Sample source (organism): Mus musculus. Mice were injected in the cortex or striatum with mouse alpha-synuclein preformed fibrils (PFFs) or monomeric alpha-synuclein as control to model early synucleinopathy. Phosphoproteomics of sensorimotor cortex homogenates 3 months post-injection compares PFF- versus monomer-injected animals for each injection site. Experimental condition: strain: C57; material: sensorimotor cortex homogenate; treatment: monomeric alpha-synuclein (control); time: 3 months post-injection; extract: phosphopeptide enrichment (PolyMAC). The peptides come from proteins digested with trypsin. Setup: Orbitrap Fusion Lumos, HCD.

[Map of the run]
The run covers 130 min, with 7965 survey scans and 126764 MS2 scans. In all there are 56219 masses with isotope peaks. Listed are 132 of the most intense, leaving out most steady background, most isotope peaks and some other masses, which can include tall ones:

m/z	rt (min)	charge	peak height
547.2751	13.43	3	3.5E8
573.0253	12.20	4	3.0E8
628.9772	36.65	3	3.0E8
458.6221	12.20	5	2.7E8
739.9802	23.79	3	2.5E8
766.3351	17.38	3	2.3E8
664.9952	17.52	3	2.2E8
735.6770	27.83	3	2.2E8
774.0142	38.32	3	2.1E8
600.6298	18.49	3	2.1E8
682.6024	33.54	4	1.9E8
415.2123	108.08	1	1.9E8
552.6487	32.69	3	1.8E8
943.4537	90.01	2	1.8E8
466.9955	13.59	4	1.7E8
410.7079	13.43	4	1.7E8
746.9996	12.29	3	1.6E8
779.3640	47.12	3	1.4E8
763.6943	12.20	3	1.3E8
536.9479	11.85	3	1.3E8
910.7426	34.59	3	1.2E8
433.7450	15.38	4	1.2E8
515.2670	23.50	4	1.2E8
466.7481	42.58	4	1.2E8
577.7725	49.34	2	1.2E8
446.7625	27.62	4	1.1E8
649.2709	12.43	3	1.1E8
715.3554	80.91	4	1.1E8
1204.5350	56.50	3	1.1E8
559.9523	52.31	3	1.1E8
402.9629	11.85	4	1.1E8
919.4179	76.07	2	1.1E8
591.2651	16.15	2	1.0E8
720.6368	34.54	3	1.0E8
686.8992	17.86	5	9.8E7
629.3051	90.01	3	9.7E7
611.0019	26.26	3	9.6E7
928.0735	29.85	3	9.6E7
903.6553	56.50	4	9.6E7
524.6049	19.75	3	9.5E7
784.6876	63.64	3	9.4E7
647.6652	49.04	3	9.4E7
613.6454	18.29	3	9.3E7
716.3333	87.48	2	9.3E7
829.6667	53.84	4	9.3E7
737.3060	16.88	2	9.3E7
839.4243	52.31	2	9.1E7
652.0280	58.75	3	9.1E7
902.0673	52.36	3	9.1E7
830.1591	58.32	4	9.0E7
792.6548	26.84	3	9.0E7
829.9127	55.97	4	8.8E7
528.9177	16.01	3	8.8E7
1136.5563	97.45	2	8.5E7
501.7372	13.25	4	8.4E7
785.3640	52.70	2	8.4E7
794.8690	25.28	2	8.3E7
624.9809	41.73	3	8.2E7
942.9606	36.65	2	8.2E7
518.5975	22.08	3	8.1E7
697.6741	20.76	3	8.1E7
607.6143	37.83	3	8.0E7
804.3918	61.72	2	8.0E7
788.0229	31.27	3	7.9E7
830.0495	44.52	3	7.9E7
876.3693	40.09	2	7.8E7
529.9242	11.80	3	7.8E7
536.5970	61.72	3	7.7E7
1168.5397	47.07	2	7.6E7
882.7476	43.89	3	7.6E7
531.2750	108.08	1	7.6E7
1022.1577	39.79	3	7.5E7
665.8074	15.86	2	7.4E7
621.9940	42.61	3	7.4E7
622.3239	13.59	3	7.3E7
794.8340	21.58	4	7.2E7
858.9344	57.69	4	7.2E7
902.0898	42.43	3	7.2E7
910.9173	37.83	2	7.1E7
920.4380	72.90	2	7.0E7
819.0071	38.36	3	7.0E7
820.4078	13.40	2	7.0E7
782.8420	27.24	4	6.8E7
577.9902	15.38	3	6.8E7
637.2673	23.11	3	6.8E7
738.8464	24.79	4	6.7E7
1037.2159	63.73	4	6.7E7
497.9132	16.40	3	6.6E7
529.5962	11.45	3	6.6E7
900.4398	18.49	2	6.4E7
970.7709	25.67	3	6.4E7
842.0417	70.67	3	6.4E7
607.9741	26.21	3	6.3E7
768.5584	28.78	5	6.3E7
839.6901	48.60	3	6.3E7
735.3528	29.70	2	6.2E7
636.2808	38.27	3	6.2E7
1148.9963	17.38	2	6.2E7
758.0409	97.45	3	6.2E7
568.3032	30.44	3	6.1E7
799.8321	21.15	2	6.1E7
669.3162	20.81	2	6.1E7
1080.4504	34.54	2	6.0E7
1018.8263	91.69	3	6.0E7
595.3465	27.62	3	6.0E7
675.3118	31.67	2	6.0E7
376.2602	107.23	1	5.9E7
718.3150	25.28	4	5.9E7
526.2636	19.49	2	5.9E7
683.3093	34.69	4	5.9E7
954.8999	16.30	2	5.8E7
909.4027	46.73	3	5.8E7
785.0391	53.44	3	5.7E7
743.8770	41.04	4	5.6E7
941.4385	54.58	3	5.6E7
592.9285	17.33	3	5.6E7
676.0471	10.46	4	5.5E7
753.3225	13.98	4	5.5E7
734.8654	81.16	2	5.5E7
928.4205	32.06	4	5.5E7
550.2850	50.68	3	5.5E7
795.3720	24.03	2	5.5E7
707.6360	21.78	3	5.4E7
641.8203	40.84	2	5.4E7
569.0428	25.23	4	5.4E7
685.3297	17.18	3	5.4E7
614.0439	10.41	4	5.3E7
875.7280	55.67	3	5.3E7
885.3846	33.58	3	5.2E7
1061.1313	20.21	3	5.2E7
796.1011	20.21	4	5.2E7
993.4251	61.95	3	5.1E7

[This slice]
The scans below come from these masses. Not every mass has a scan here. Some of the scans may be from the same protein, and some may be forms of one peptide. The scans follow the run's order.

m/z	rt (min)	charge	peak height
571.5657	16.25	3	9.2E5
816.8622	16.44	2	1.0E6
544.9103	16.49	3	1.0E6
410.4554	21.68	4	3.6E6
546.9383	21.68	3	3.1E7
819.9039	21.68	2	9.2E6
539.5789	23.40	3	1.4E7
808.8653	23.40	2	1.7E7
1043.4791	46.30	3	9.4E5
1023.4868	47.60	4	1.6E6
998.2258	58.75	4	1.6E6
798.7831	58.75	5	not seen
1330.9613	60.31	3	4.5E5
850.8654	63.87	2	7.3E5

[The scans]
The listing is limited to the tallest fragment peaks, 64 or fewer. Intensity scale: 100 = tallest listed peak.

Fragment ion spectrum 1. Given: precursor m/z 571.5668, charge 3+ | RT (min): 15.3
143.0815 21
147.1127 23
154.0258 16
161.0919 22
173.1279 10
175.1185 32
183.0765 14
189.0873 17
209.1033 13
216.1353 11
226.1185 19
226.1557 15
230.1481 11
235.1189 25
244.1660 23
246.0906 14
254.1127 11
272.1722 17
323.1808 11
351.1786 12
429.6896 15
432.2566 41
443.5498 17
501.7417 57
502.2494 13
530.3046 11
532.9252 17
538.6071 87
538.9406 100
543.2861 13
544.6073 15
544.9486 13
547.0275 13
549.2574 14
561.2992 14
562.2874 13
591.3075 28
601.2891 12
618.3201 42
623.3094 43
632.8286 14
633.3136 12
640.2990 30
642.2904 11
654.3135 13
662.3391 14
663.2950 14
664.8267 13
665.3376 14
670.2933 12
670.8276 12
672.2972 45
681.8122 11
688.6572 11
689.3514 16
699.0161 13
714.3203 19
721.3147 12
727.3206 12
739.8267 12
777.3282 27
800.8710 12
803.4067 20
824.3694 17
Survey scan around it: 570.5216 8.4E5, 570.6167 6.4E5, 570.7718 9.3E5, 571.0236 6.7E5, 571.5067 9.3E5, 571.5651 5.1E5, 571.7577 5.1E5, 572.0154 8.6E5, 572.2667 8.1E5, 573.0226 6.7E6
Sequence: TST(+79.97)PVRS(+79.97)PGGSTM(+15.99)MK
Confidence: possible, 45%
Not ruled out: TST(+79.97)PVRS(+79.97)PGGSTMM(+15.99)K [possible, 40%]
Source protein: Paralemmin-1 (Palm, Q9Z0P4)
Peaks accounted for (first sequence):
ion	m/z
y1	147.1127
a2	161.0919
b2	189.0873
y12-H3PO4²⁺	623.3094
y12-CH4SO²⁺	640.2990
y12-H2O²⁺	663.2950
y6	670.2933
y12²⁺	672.2972
y7	727.3206
y8	824.3694

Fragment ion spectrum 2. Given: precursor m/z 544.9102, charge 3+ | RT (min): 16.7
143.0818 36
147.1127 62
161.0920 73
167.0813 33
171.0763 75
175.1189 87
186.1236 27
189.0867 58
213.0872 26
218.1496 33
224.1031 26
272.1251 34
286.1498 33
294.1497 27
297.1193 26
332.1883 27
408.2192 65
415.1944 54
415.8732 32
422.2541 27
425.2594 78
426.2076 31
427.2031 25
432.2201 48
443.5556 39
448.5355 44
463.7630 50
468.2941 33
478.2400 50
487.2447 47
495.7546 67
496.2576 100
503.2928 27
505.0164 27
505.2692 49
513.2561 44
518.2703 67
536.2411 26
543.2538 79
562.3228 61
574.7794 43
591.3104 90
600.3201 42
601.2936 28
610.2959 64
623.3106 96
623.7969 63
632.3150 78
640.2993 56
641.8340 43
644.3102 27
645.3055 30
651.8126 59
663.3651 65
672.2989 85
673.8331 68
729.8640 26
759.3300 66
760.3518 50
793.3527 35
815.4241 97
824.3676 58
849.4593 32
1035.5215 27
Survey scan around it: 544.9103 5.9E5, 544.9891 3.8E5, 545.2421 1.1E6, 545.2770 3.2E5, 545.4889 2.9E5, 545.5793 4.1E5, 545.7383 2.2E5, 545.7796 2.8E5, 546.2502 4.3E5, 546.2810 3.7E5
Sequence: TSTPVRS(+79.97)PGGSTMM(+15.99)K
Confidence: probable, 85%
Source protein: Paralemmin-1 (Palm, Q9Z0P4)
Peaks accounted for:
ion	m/z
y1	147.1127
a2	161.0920
b2-H2O	171.0763
b2	189.0867
b3-H2O	272.1251
y2	294.1497
y12³⁺	448.5355
y11-H3PO4²⁺	574.7794
y12-H3PO4²⁺	623.3106
y12-CH4SO²⁺	640.2993
y12²⁺	672.2989
y13-H3PO4²⁺	673.8331
y8	824.3676

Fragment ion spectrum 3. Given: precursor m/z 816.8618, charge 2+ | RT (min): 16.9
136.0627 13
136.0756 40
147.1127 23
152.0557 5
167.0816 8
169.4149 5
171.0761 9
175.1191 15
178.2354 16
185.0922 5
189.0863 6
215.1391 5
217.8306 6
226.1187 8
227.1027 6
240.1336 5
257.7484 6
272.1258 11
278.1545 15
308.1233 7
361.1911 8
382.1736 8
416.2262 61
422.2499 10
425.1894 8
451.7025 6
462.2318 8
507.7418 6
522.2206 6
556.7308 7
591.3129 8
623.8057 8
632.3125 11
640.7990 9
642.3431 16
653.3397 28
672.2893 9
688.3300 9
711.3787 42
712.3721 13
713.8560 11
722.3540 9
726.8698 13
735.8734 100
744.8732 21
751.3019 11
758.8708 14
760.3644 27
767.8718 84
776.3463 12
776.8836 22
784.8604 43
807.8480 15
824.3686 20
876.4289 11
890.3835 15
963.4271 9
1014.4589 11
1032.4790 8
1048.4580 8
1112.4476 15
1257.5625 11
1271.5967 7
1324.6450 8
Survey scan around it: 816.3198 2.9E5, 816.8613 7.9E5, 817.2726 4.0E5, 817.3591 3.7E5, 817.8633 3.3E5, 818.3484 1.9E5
Sequence: TSTPVRS(+79.97)PGGSTM(+15.99)MK
Confidence: possible, 50%
Not ruled out: TST(+79.97)PVRSPGGSTM(+15.99)MK [unlikely, 35%]; TS(+79.97)TPVRSPGGSTM(+15.99)MK [unlikely, 5%]
Source protein: Paralemmin-1 (Palm, Q9Z0P4)
Peaks accounted for (first sequence):
ion	m/z
y1	147.1127
b2-H2O	171.0761
b2	189.0863
b3-H2O	272.1258
y2	278.1545
y3-CH4SO	361.1911
y3	425.1894
y12²⁺	672.2893
b7-H3PO4	711.3787
y8-CH4SO	760.3644
precursor-H3PO4²⁺	767.8718
precursor-CH4SO²⁺	784.8604
precursor-H2O²⁺	807.8480
y8	824.3686
b9	963.4271

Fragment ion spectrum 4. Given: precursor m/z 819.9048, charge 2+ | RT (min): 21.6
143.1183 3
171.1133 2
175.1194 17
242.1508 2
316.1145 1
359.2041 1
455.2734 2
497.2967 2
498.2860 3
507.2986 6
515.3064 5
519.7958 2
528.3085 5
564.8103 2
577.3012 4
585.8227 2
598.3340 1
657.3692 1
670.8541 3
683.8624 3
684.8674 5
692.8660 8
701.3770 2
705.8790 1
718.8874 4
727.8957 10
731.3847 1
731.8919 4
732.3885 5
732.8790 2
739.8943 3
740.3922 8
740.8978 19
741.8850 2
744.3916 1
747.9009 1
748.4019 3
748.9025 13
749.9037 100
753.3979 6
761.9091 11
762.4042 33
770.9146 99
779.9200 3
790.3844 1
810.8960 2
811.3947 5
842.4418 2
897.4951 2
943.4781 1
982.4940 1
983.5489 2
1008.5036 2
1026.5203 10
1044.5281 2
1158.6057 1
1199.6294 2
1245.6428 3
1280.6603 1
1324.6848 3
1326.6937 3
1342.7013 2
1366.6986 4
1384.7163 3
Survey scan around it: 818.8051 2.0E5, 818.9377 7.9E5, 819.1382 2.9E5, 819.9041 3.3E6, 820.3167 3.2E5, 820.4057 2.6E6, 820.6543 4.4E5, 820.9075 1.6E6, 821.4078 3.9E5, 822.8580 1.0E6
Sequence: GLAEDVTRTT(+79.97)PSRR
Confidence: probable, 95%
Source protein: Paralemmin-1 (Palm, Q9Z0P4)
Peaks accounted for:
ion	m/z
a2	143.1183
b2	171.1133
y1	175.1194
b3	242.1508
int AED	316.1145
int TRT	359.2041
y4-H2O	497.2967
y4	515.3064
y9-H3PO4²⁺	528.3085
y9²⁺	577.3012
y10-H3PO4²⁺	585.8227
b13-H3PO4²⁺	683.8624
precursor-H3PO4²⁺	770.9146
precursor-H2O²⁺	810.8960
precursor-NH3²⁺	811.3947
b8	842.4418
b10-H3PO4	1026.5203

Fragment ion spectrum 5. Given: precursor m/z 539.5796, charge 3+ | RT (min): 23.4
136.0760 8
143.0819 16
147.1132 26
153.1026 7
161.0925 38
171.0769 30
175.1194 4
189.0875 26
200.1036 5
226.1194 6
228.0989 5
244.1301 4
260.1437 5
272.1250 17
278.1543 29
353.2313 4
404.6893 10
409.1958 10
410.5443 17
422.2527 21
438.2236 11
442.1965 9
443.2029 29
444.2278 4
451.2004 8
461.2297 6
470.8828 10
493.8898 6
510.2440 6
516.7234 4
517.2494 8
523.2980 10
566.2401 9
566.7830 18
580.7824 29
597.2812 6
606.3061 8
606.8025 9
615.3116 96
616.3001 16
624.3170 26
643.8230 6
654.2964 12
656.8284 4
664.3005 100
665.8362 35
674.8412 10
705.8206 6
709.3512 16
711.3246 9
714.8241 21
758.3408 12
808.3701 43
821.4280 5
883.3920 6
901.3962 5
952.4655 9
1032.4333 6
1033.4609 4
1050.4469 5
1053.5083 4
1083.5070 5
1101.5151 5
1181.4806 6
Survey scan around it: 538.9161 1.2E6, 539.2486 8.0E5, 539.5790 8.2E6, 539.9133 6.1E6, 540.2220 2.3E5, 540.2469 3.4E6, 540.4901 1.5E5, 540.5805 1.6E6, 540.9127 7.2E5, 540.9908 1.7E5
Compared with scan 2, the neutral mass is about 15.99 Da lighter. Shared peaks include scan 2's b2 and y1. Shifted by that mass, divided by the ion's charge: that scan's y2 to 278.1543, y8 to 808.3701, y12²⁺ to 664.3005, y12³⁺ to 443.2029.
Sequence: TSTPVRS(+79.97)PGGSTMMK
Confidence: confident, 99%
Source protein: Paralemmin-1 (Palm, Q9Z0P4)
Peaks accounted for:
ion	m/z
y1	147.1132
a2	161.0925
b2-H2O	171.0769
b2	189.0875
y2-H2O	260.1437
b3-H2O	272.1250
y2	278.1543
int PVR	353.2313
y8²⁺	404.6893
y3	409.1958
y12³⁺	443.2029
y4	510.2440
y10-H3PO4²⁺	517.2494
y10²⁺	566.2401
y11-H3PO4²⁺	566.7830
y5	597.2812
y12-H3PO4²⁺	615.3116
y6	654.2964
y12²⁺	664.3005
y13-H3PO4²⁺	665.8362
y13-H2O²⁺	705.8206
y14-H3PO4²⁺	709.3512
y7	711.3246
y13²⁺	714.8241
y14²⁺	758.3408
y8	808.3701

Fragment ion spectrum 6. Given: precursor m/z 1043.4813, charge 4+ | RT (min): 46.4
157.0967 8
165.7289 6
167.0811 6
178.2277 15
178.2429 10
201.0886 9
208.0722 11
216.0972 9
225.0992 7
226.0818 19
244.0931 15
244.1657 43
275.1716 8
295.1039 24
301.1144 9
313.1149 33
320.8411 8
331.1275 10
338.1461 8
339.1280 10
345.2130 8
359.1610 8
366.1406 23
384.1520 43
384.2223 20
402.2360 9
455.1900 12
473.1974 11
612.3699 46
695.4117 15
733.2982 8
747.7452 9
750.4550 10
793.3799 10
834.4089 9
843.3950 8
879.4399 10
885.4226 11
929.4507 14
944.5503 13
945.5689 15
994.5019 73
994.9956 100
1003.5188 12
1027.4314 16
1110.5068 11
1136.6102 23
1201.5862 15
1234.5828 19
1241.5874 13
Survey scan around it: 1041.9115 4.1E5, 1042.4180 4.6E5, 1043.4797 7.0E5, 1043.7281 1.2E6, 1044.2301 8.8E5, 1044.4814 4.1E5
Sequence: ENSAAPS(+79.97)PGRPQSAS(+79.97)PAKEEQKSETLVNAQQT(+79.97)PLGTPK
Confidence: unlikely, 20%
Not ruled out: ENSAAPSPGRPQS(+79.97)AS(+79.97)PAKEEQKSETLVNAQQT(+79.97)PLGTPK [unlikely, 5%]; ENSAAPSPGRPQSAS(+79.97)PAKEEQKS(+79.97)ETLVNAQQT(+79.97)PLGTPK [unlikely, 5%]; ENSAAPS(+79.97)PGRPQS(+79.97)ASPAKEEQKSETLVNAQQT(+79.97)PLGTPK [unlikely, 5%]
Source protein: Paralemmin-1 (Palm, Q9Z0P4), if the peptide is right
Peaks accounted for (first sequence):
ion	m/z
a2	216.0972
b2-H2O	226.0818
b2	244.0931
y2	244.1657
b3-H2O	313.1149
b3	331.1275
y3	345.2130
b4-H2O	384.1520
y4-H2O	384.2223
y4	402.2360
b5-H2O	455.1900
b5	473.1974
y6	612.3699
y7-H3PO4	695.4117
y7	793.3799
y11-H3PO4	1136.6102
y11	1234.5828

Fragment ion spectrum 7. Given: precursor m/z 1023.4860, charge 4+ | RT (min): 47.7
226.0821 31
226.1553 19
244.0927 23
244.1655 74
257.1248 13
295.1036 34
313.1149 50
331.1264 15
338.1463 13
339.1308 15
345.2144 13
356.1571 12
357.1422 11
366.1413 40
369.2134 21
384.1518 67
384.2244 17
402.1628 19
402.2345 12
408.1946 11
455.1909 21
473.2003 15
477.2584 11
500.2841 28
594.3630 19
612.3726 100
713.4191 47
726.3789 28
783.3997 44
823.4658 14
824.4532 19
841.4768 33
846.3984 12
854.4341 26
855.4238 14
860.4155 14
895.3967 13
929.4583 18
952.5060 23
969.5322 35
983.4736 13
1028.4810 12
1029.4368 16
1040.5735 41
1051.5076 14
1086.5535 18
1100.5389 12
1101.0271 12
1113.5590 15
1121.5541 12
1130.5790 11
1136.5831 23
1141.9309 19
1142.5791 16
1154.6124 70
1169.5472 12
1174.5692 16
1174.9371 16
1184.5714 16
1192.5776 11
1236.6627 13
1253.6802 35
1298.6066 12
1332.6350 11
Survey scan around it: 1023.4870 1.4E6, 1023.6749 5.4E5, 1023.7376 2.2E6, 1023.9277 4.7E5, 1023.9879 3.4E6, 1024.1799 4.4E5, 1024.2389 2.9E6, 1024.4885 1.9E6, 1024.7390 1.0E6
Sequence: ENSAAPSPGRPQSAS(+79.97)PAKEEQKS(+79.97)ETLVNAQQTPLGTPK
Confidence: unlikely, 25%
Not ruled out: ENSAAPSPGRPQS(+79.97)AS(+79.97)PAKEEQKSETLVNAQQTPLGTPK [unlikely, 20%]; ENSAAPS(+79.97)PGRPQSAS(+79.97)PAKEEQKSETLVNAQQTPLGTPK [unlikely, 15%]; ENSAAPSPGRPQSAS(+79.97)PAKEEQKSET(+79.97)LVNAQQTPLGTPK [unlikely, 10%]
Source protein: Paralemmin-1 (Palm, Q9Z0P4), if the peptide is right
Peaks accounted for (first sequence):
ion	m/z
b2-H2O	226.0821
y2-H2O	226.1553
b2	244.0927
y2	244.1655
int QQ	257.1248
b3-H2O	313.1149
b3	331.1264
y3	345.2144
int TPLG	369.2134
b4-H2O	384.1518
y4-H2O	384.2244
b4	402.1628
y4	402.2345
b5-H2O	455.1909
b5	473.2003
y6-H2O	594.3630
y6	612.3726
y7	713.4191
y8-H2O	823.4658
y8-NH3	824.4532
y8	841.4768
y9-NH3	952.5060
y9	969.5322
y10	1040.5735
b21-H3PO4²⁺	1051.5076
y11	1154.6124
y32³⁺	1174.5692
b12	1192.5776
y12-NH3	1236.6627
y12	1253.6802
b14-H2O	1332.6350

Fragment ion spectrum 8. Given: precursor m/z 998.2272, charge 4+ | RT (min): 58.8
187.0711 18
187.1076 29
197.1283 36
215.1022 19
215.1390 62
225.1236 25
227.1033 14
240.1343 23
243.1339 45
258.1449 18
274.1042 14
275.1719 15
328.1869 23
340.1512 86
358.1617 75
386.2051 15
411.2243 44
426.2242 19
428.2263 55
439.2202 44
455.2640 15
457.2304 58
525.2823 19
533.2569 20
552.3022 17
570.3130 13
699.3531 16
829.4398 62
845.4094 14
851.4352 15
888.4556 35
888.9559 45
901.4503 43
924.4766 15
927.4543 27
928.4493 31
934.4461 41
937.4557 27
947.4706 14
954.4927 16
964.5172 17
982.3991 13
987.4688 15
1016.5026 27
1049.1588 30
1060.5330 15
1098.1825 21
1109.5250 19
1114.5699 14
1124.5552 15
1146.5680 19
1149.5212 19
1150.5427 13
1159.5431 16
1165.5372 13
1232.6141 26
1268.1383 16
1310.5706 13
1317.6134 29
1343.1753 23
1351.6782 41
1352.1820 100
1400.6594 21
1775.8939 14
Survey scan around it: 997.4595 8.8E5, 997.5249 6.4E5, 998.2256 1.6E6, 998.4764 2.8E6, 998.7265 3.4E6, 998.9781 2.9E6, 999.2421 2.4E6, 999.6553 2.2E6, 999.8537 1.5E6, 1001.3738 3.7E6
Sequence: EIDVLEFGESAPAASKENSAAPSPGRPQSAS(+79.97)PAKEEQK
Confidence: likely, 70%
Not ruled out: EIDVLEFGESAPAASKENSAAPSPGRPQS(+79.97)ASPAKEEQK [unlikely, 10%]; EIDVLEFGESAPAASKENSAAPS(+79.97)PGRPQSASPAKEEQK [unlikely, 5%]
Source protein: Paralemmin-1 (Palm, Q9Z0P4)
Peaks accounted for (first sequence):
ion	m/z
int GE	187.0711
int DV-CO	187.1076
int DV	215.1022
a2	215.1390
b2-H2O	225.1236
int APA	240.1343
b2	243.1339
y2-NH3	258.1449
int GES	274.1042
y2	275.1719
int IDV	328.1869
b3-H2O	340.1512
b3	358.1617
y3-H2O	386.2051
b4-H2O	439.2202
int PAASK	455.2640
b4	457.2304
y4	533.2569
b5-H2O	552.3022
b5	570.3130
b6	699.3531
y7	829.4398
y15²⁺	845.4094
y17-H3PO4²⁺	888.4556
y17-H3PO4²⁺ M+1	888.9559
y17-H2O²⁺	928.4493
y17²⁺	937.4557
y22-H3PO4²⁺	1124.5552
y27-H3PO4²⁺	1351.6782
y27-H3PO4²⁺ M+1	1352.1820
y27²⁺	1400.6594
y17-H3PO4	1775.8939

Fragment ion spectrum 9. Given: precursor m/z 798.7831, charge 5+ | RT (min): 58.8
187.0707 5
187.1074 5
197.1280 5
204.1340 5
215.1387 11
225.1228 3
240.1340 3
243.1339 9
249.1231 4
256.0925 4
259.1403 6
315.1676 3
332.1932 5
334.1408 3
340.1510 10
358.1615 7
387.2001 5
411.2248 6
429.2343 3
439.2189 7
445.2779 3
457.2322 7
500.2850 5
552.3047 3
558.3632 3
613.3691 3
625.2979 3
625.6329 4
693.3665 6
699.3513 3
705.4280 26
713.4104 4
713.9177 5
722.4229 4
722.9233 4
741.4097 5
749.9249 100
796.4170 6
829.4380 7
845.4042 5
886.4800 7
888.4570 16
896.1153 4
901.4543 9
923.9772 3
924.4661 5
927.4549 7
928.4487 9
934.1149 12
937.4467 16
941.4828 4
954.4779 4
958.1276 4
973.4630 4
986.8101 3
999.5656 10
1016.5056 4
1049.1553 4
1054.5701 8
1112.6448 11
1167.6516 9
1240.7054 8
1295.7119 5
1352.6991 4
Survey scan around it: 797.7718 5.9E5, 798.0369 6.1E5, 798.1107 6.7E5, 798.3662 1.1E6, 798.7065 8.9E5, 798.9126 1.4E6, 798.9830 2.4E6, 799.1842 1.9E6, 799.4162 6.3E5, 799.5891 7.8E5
Sequence: EIDVLEFGESAPAASKENSAAPSPGRPQSAS(+79.97)PAKEEQK
Confidence: likely, 75%
Not ruled out: EIDVLEFGESAPAASKENSAAPSPGRPQS(+79.97)ASPAKEEQK [unlikely, 15%]
Source protein: Paralemmin-1 (Palm, Q9Z0P4)
Peaks accounted for (first sequence):
ion	m/z
a2	215.1387
b2-H2O	225.1228
int APA	240.1340
b2	243.1339
int EFG	334.1408
b3-H2O	340.1510
b3	358.1615
a4	429.2343
b4-H2O	439.2189
b4	457.2322
b5-H2O	552.3047
y17³⁺	625.2979
y17³⁺ M+1	625.6329
b6	699.3513
y15-H3PO4²⁺	796.4170
y7	829.4380
y15²⁺	845.4042
y17-H3PO4²⁺	888.4570
y18-H3PO4²⁺	923.9772
y17-H2O²⁺	928.4487
y27³⁺	934.1149
y17²⁺	937.4467
y29³⁺	986.8101

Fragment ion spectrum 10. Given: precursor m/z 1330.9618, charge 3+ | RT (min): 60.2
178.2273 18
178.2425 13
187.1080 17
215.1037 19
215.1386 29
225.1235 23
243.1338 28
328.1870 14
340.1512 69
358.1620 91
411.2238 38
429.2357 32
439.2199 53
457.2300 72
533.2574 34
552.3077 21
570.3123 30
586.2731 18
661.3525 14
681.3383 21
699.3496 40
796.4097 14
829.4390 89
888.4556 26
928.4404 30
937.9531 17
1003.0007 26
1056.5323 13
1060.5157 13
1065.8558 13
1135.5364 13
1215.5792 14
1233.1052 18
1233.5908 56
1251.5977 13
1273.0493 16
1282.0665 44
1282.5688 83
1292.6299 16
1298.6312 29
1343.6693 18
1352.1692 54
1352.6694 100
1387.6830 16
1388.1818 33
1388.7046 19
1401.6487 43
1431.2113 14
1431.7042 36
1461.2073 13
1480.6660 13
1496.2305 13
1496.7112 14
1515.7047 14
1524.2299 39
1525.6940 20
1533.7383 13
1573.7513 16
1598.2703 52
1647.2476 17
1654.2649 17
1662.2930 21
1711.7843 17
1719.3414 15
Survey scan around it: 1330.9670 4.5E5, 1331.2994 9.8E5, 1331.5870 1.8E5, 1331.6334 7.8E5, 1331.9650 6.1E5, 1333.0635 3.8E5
Sequence: EIDVLEFGESAPAASKEN(+0.98)SAAPSPGRPQS(+79.97)ASPAKEEQK
Confidence: probable, 90%
Source protein: Paralemmin-1 (Palm, Q9Z0P4)
Peaks accounted for:
ion	m/z
int DV-CO	187.1080
int DV	215.1037
a2	215.1386
b2-H2O	225.1235
b2	243.1338
int IDV	328.1870
b3-H2O	340.1512
b3	358.1620
a4	429.2357
b4-H2O	439.2199
b4	457.2300
y4	533.2574
b5-H2O	552.3077
b5	570.3123
y5	661.3525
b6-H2O	681.3383
b6	699.3496
y15-H3PO4²⁺	796.4097
y7	829.4390
y17-H3PO4²⁺	888.4556
y17-H2O²⁺	928.4404
y20-H3PO4²⁺	1003.0007
y10-H3PO4	1056.5323
y21-H3PO4²⁺	1060.5157
y11	1282.5688
y27-H3PO4²⁺	1352.1692
y27-H3PO4²⁺ M+1	1352.6694
y28-H3PO4²⁺	1387.6830
y28-H3PO4²⁺ M+1	1388.1818
y29-H3PO4²⁺	1431.2113
y29-H3PO4²⁺ M+1	1431.7042
y31-H3PO4²⁺	1524.2299
y33-H3PO4²⁺	1662.2930

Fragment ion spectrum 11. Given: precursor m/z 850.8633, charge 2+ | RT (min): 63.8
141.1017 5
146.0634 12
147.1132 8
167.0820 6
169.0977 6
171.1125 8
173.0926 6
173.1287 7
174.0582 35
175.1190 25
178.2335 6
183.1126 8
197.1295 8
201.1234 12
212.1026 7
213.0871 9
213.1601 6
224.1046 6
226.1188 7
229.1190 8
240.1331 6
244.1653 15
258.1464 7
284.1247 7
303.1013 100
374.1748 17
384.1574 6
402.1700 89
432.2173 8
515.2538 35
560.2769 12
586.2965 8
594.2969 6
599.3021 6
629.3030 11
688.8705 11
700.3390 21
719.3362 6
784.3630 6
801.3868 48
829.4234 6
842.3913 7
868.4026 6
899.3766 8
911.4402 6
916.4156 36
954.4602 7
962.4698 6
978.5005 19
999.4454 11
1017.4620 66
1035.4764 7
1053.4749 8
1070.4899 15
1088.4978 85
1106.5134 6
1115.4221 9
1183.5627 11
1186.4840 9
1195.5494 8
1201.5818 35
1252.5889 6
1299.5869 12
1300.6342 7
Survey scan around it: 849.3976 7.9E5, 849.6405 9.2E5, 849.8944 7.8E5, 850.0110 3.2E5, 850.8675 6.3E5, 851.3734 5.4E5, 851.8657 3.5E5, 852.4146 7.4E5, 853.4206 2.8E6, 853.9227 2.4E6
Sequence: (+42.01)-MEVLATDTAS(+79.97)QQER
Confidence: confident, 98%
Source protein: Paralemmin-1 (Palm, Q9Z0P4)
Peaks accounted for:
ion	m/z
a1	146.0634
int AT	173.0926
b1	174.0582
y1	175.1190
int EV-CO	201.1234
int VL	213.1601
int EV	229.1190
b2	303.1013
a3	374.1748
b3-H2O	384.1574
b3	402.1700
y3	432.2173
b4	515.2538
y4	560.2769
b5	586.2965
y5-H3PO4	629.3030
y6-H3PO4	700.3390
b7-H2O	784.3630
y7-H3PO4	801.3868
y7	899.3766
y8-H3PO4	916.4156
y9-H3PO4	1017.4620
y10-H3PO4	1088.4978
y9	1115.4221
y10	1186.4840
y11-H3PO4	1201.5818
b12-H3PO4	1299.5869
y12-H3PO4	1300.6342

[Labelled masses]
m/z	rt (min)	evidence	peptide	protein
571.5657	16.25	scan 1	TST(+79.97)PVRS(+79.97)PGGSTM(+15.99)MK (site uncertain)	Palm
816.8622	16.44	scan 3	TSTPVRS(+79.97)PGGSTM(+15.99)MK (site uncertain)	Palm
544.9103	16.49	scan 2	TSTPVRS(+79.97)PGGSTMM(+15.99)K	Palm
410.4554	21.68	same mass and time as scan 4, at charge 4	GLAEDVTRTT(+79.97)PSRR	Palm
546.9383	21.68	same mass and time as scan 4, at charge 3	GLAEDVTRTT(+79.97)PSRR	Palm
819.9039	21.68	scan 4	GLAEDVTRTT(+79.97)PSRR	Palm
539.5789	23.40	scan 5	TSTPVRS(+79.97)PGGSTMMK	Palm
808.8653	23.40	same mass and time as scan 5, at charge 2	TSTPVRS(+79.97)PGGSTMMK	Palm
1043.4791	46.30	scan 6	ENSAAPS(+79.97)PGRPQSAS(+79.97)PAKEEQKSETLVNAQQT(+79.97)PLGTPK (only a guess)	Palm, if the peptide is right
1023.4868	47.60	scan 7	ENSAAPSPGRPQSAS(+79.97)PAKEEQKS(+79.97)ETLVNAQQTPLGTPK (only a guess)	Palm, if the peptide is right
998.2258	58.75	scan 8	EIDVLEFGESAPAASKENSAAPSPGRPQSAS(+79.97)PAKEEQK (site uncertain)	Palm
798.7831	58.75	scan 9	EIDVLEFGESAPAASKENSAAPSPGRPQSAS(+79.97)PAKEEQK (site uncertain)	Palm
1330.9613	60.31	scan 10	EIDVLEFGESAPAASKEN(+0.98)SAAPSPGRPQS(+79.97)ASPAKEEQK	Palm
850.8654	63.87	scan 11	(+42.01)-MEVLATDTAS(+79.97)QQER	Palm

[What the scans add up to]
- Scans 1, 2, 3, 4, 5, 8, 9, 10 and 11: 4 peptides of Paralemmin-1 (Palm, Q9Z0P4). These scans cover residues 1-14, 94-131, 151-165 and 257-270 of its 383 residues. Scans 6 and 7 may belong here too.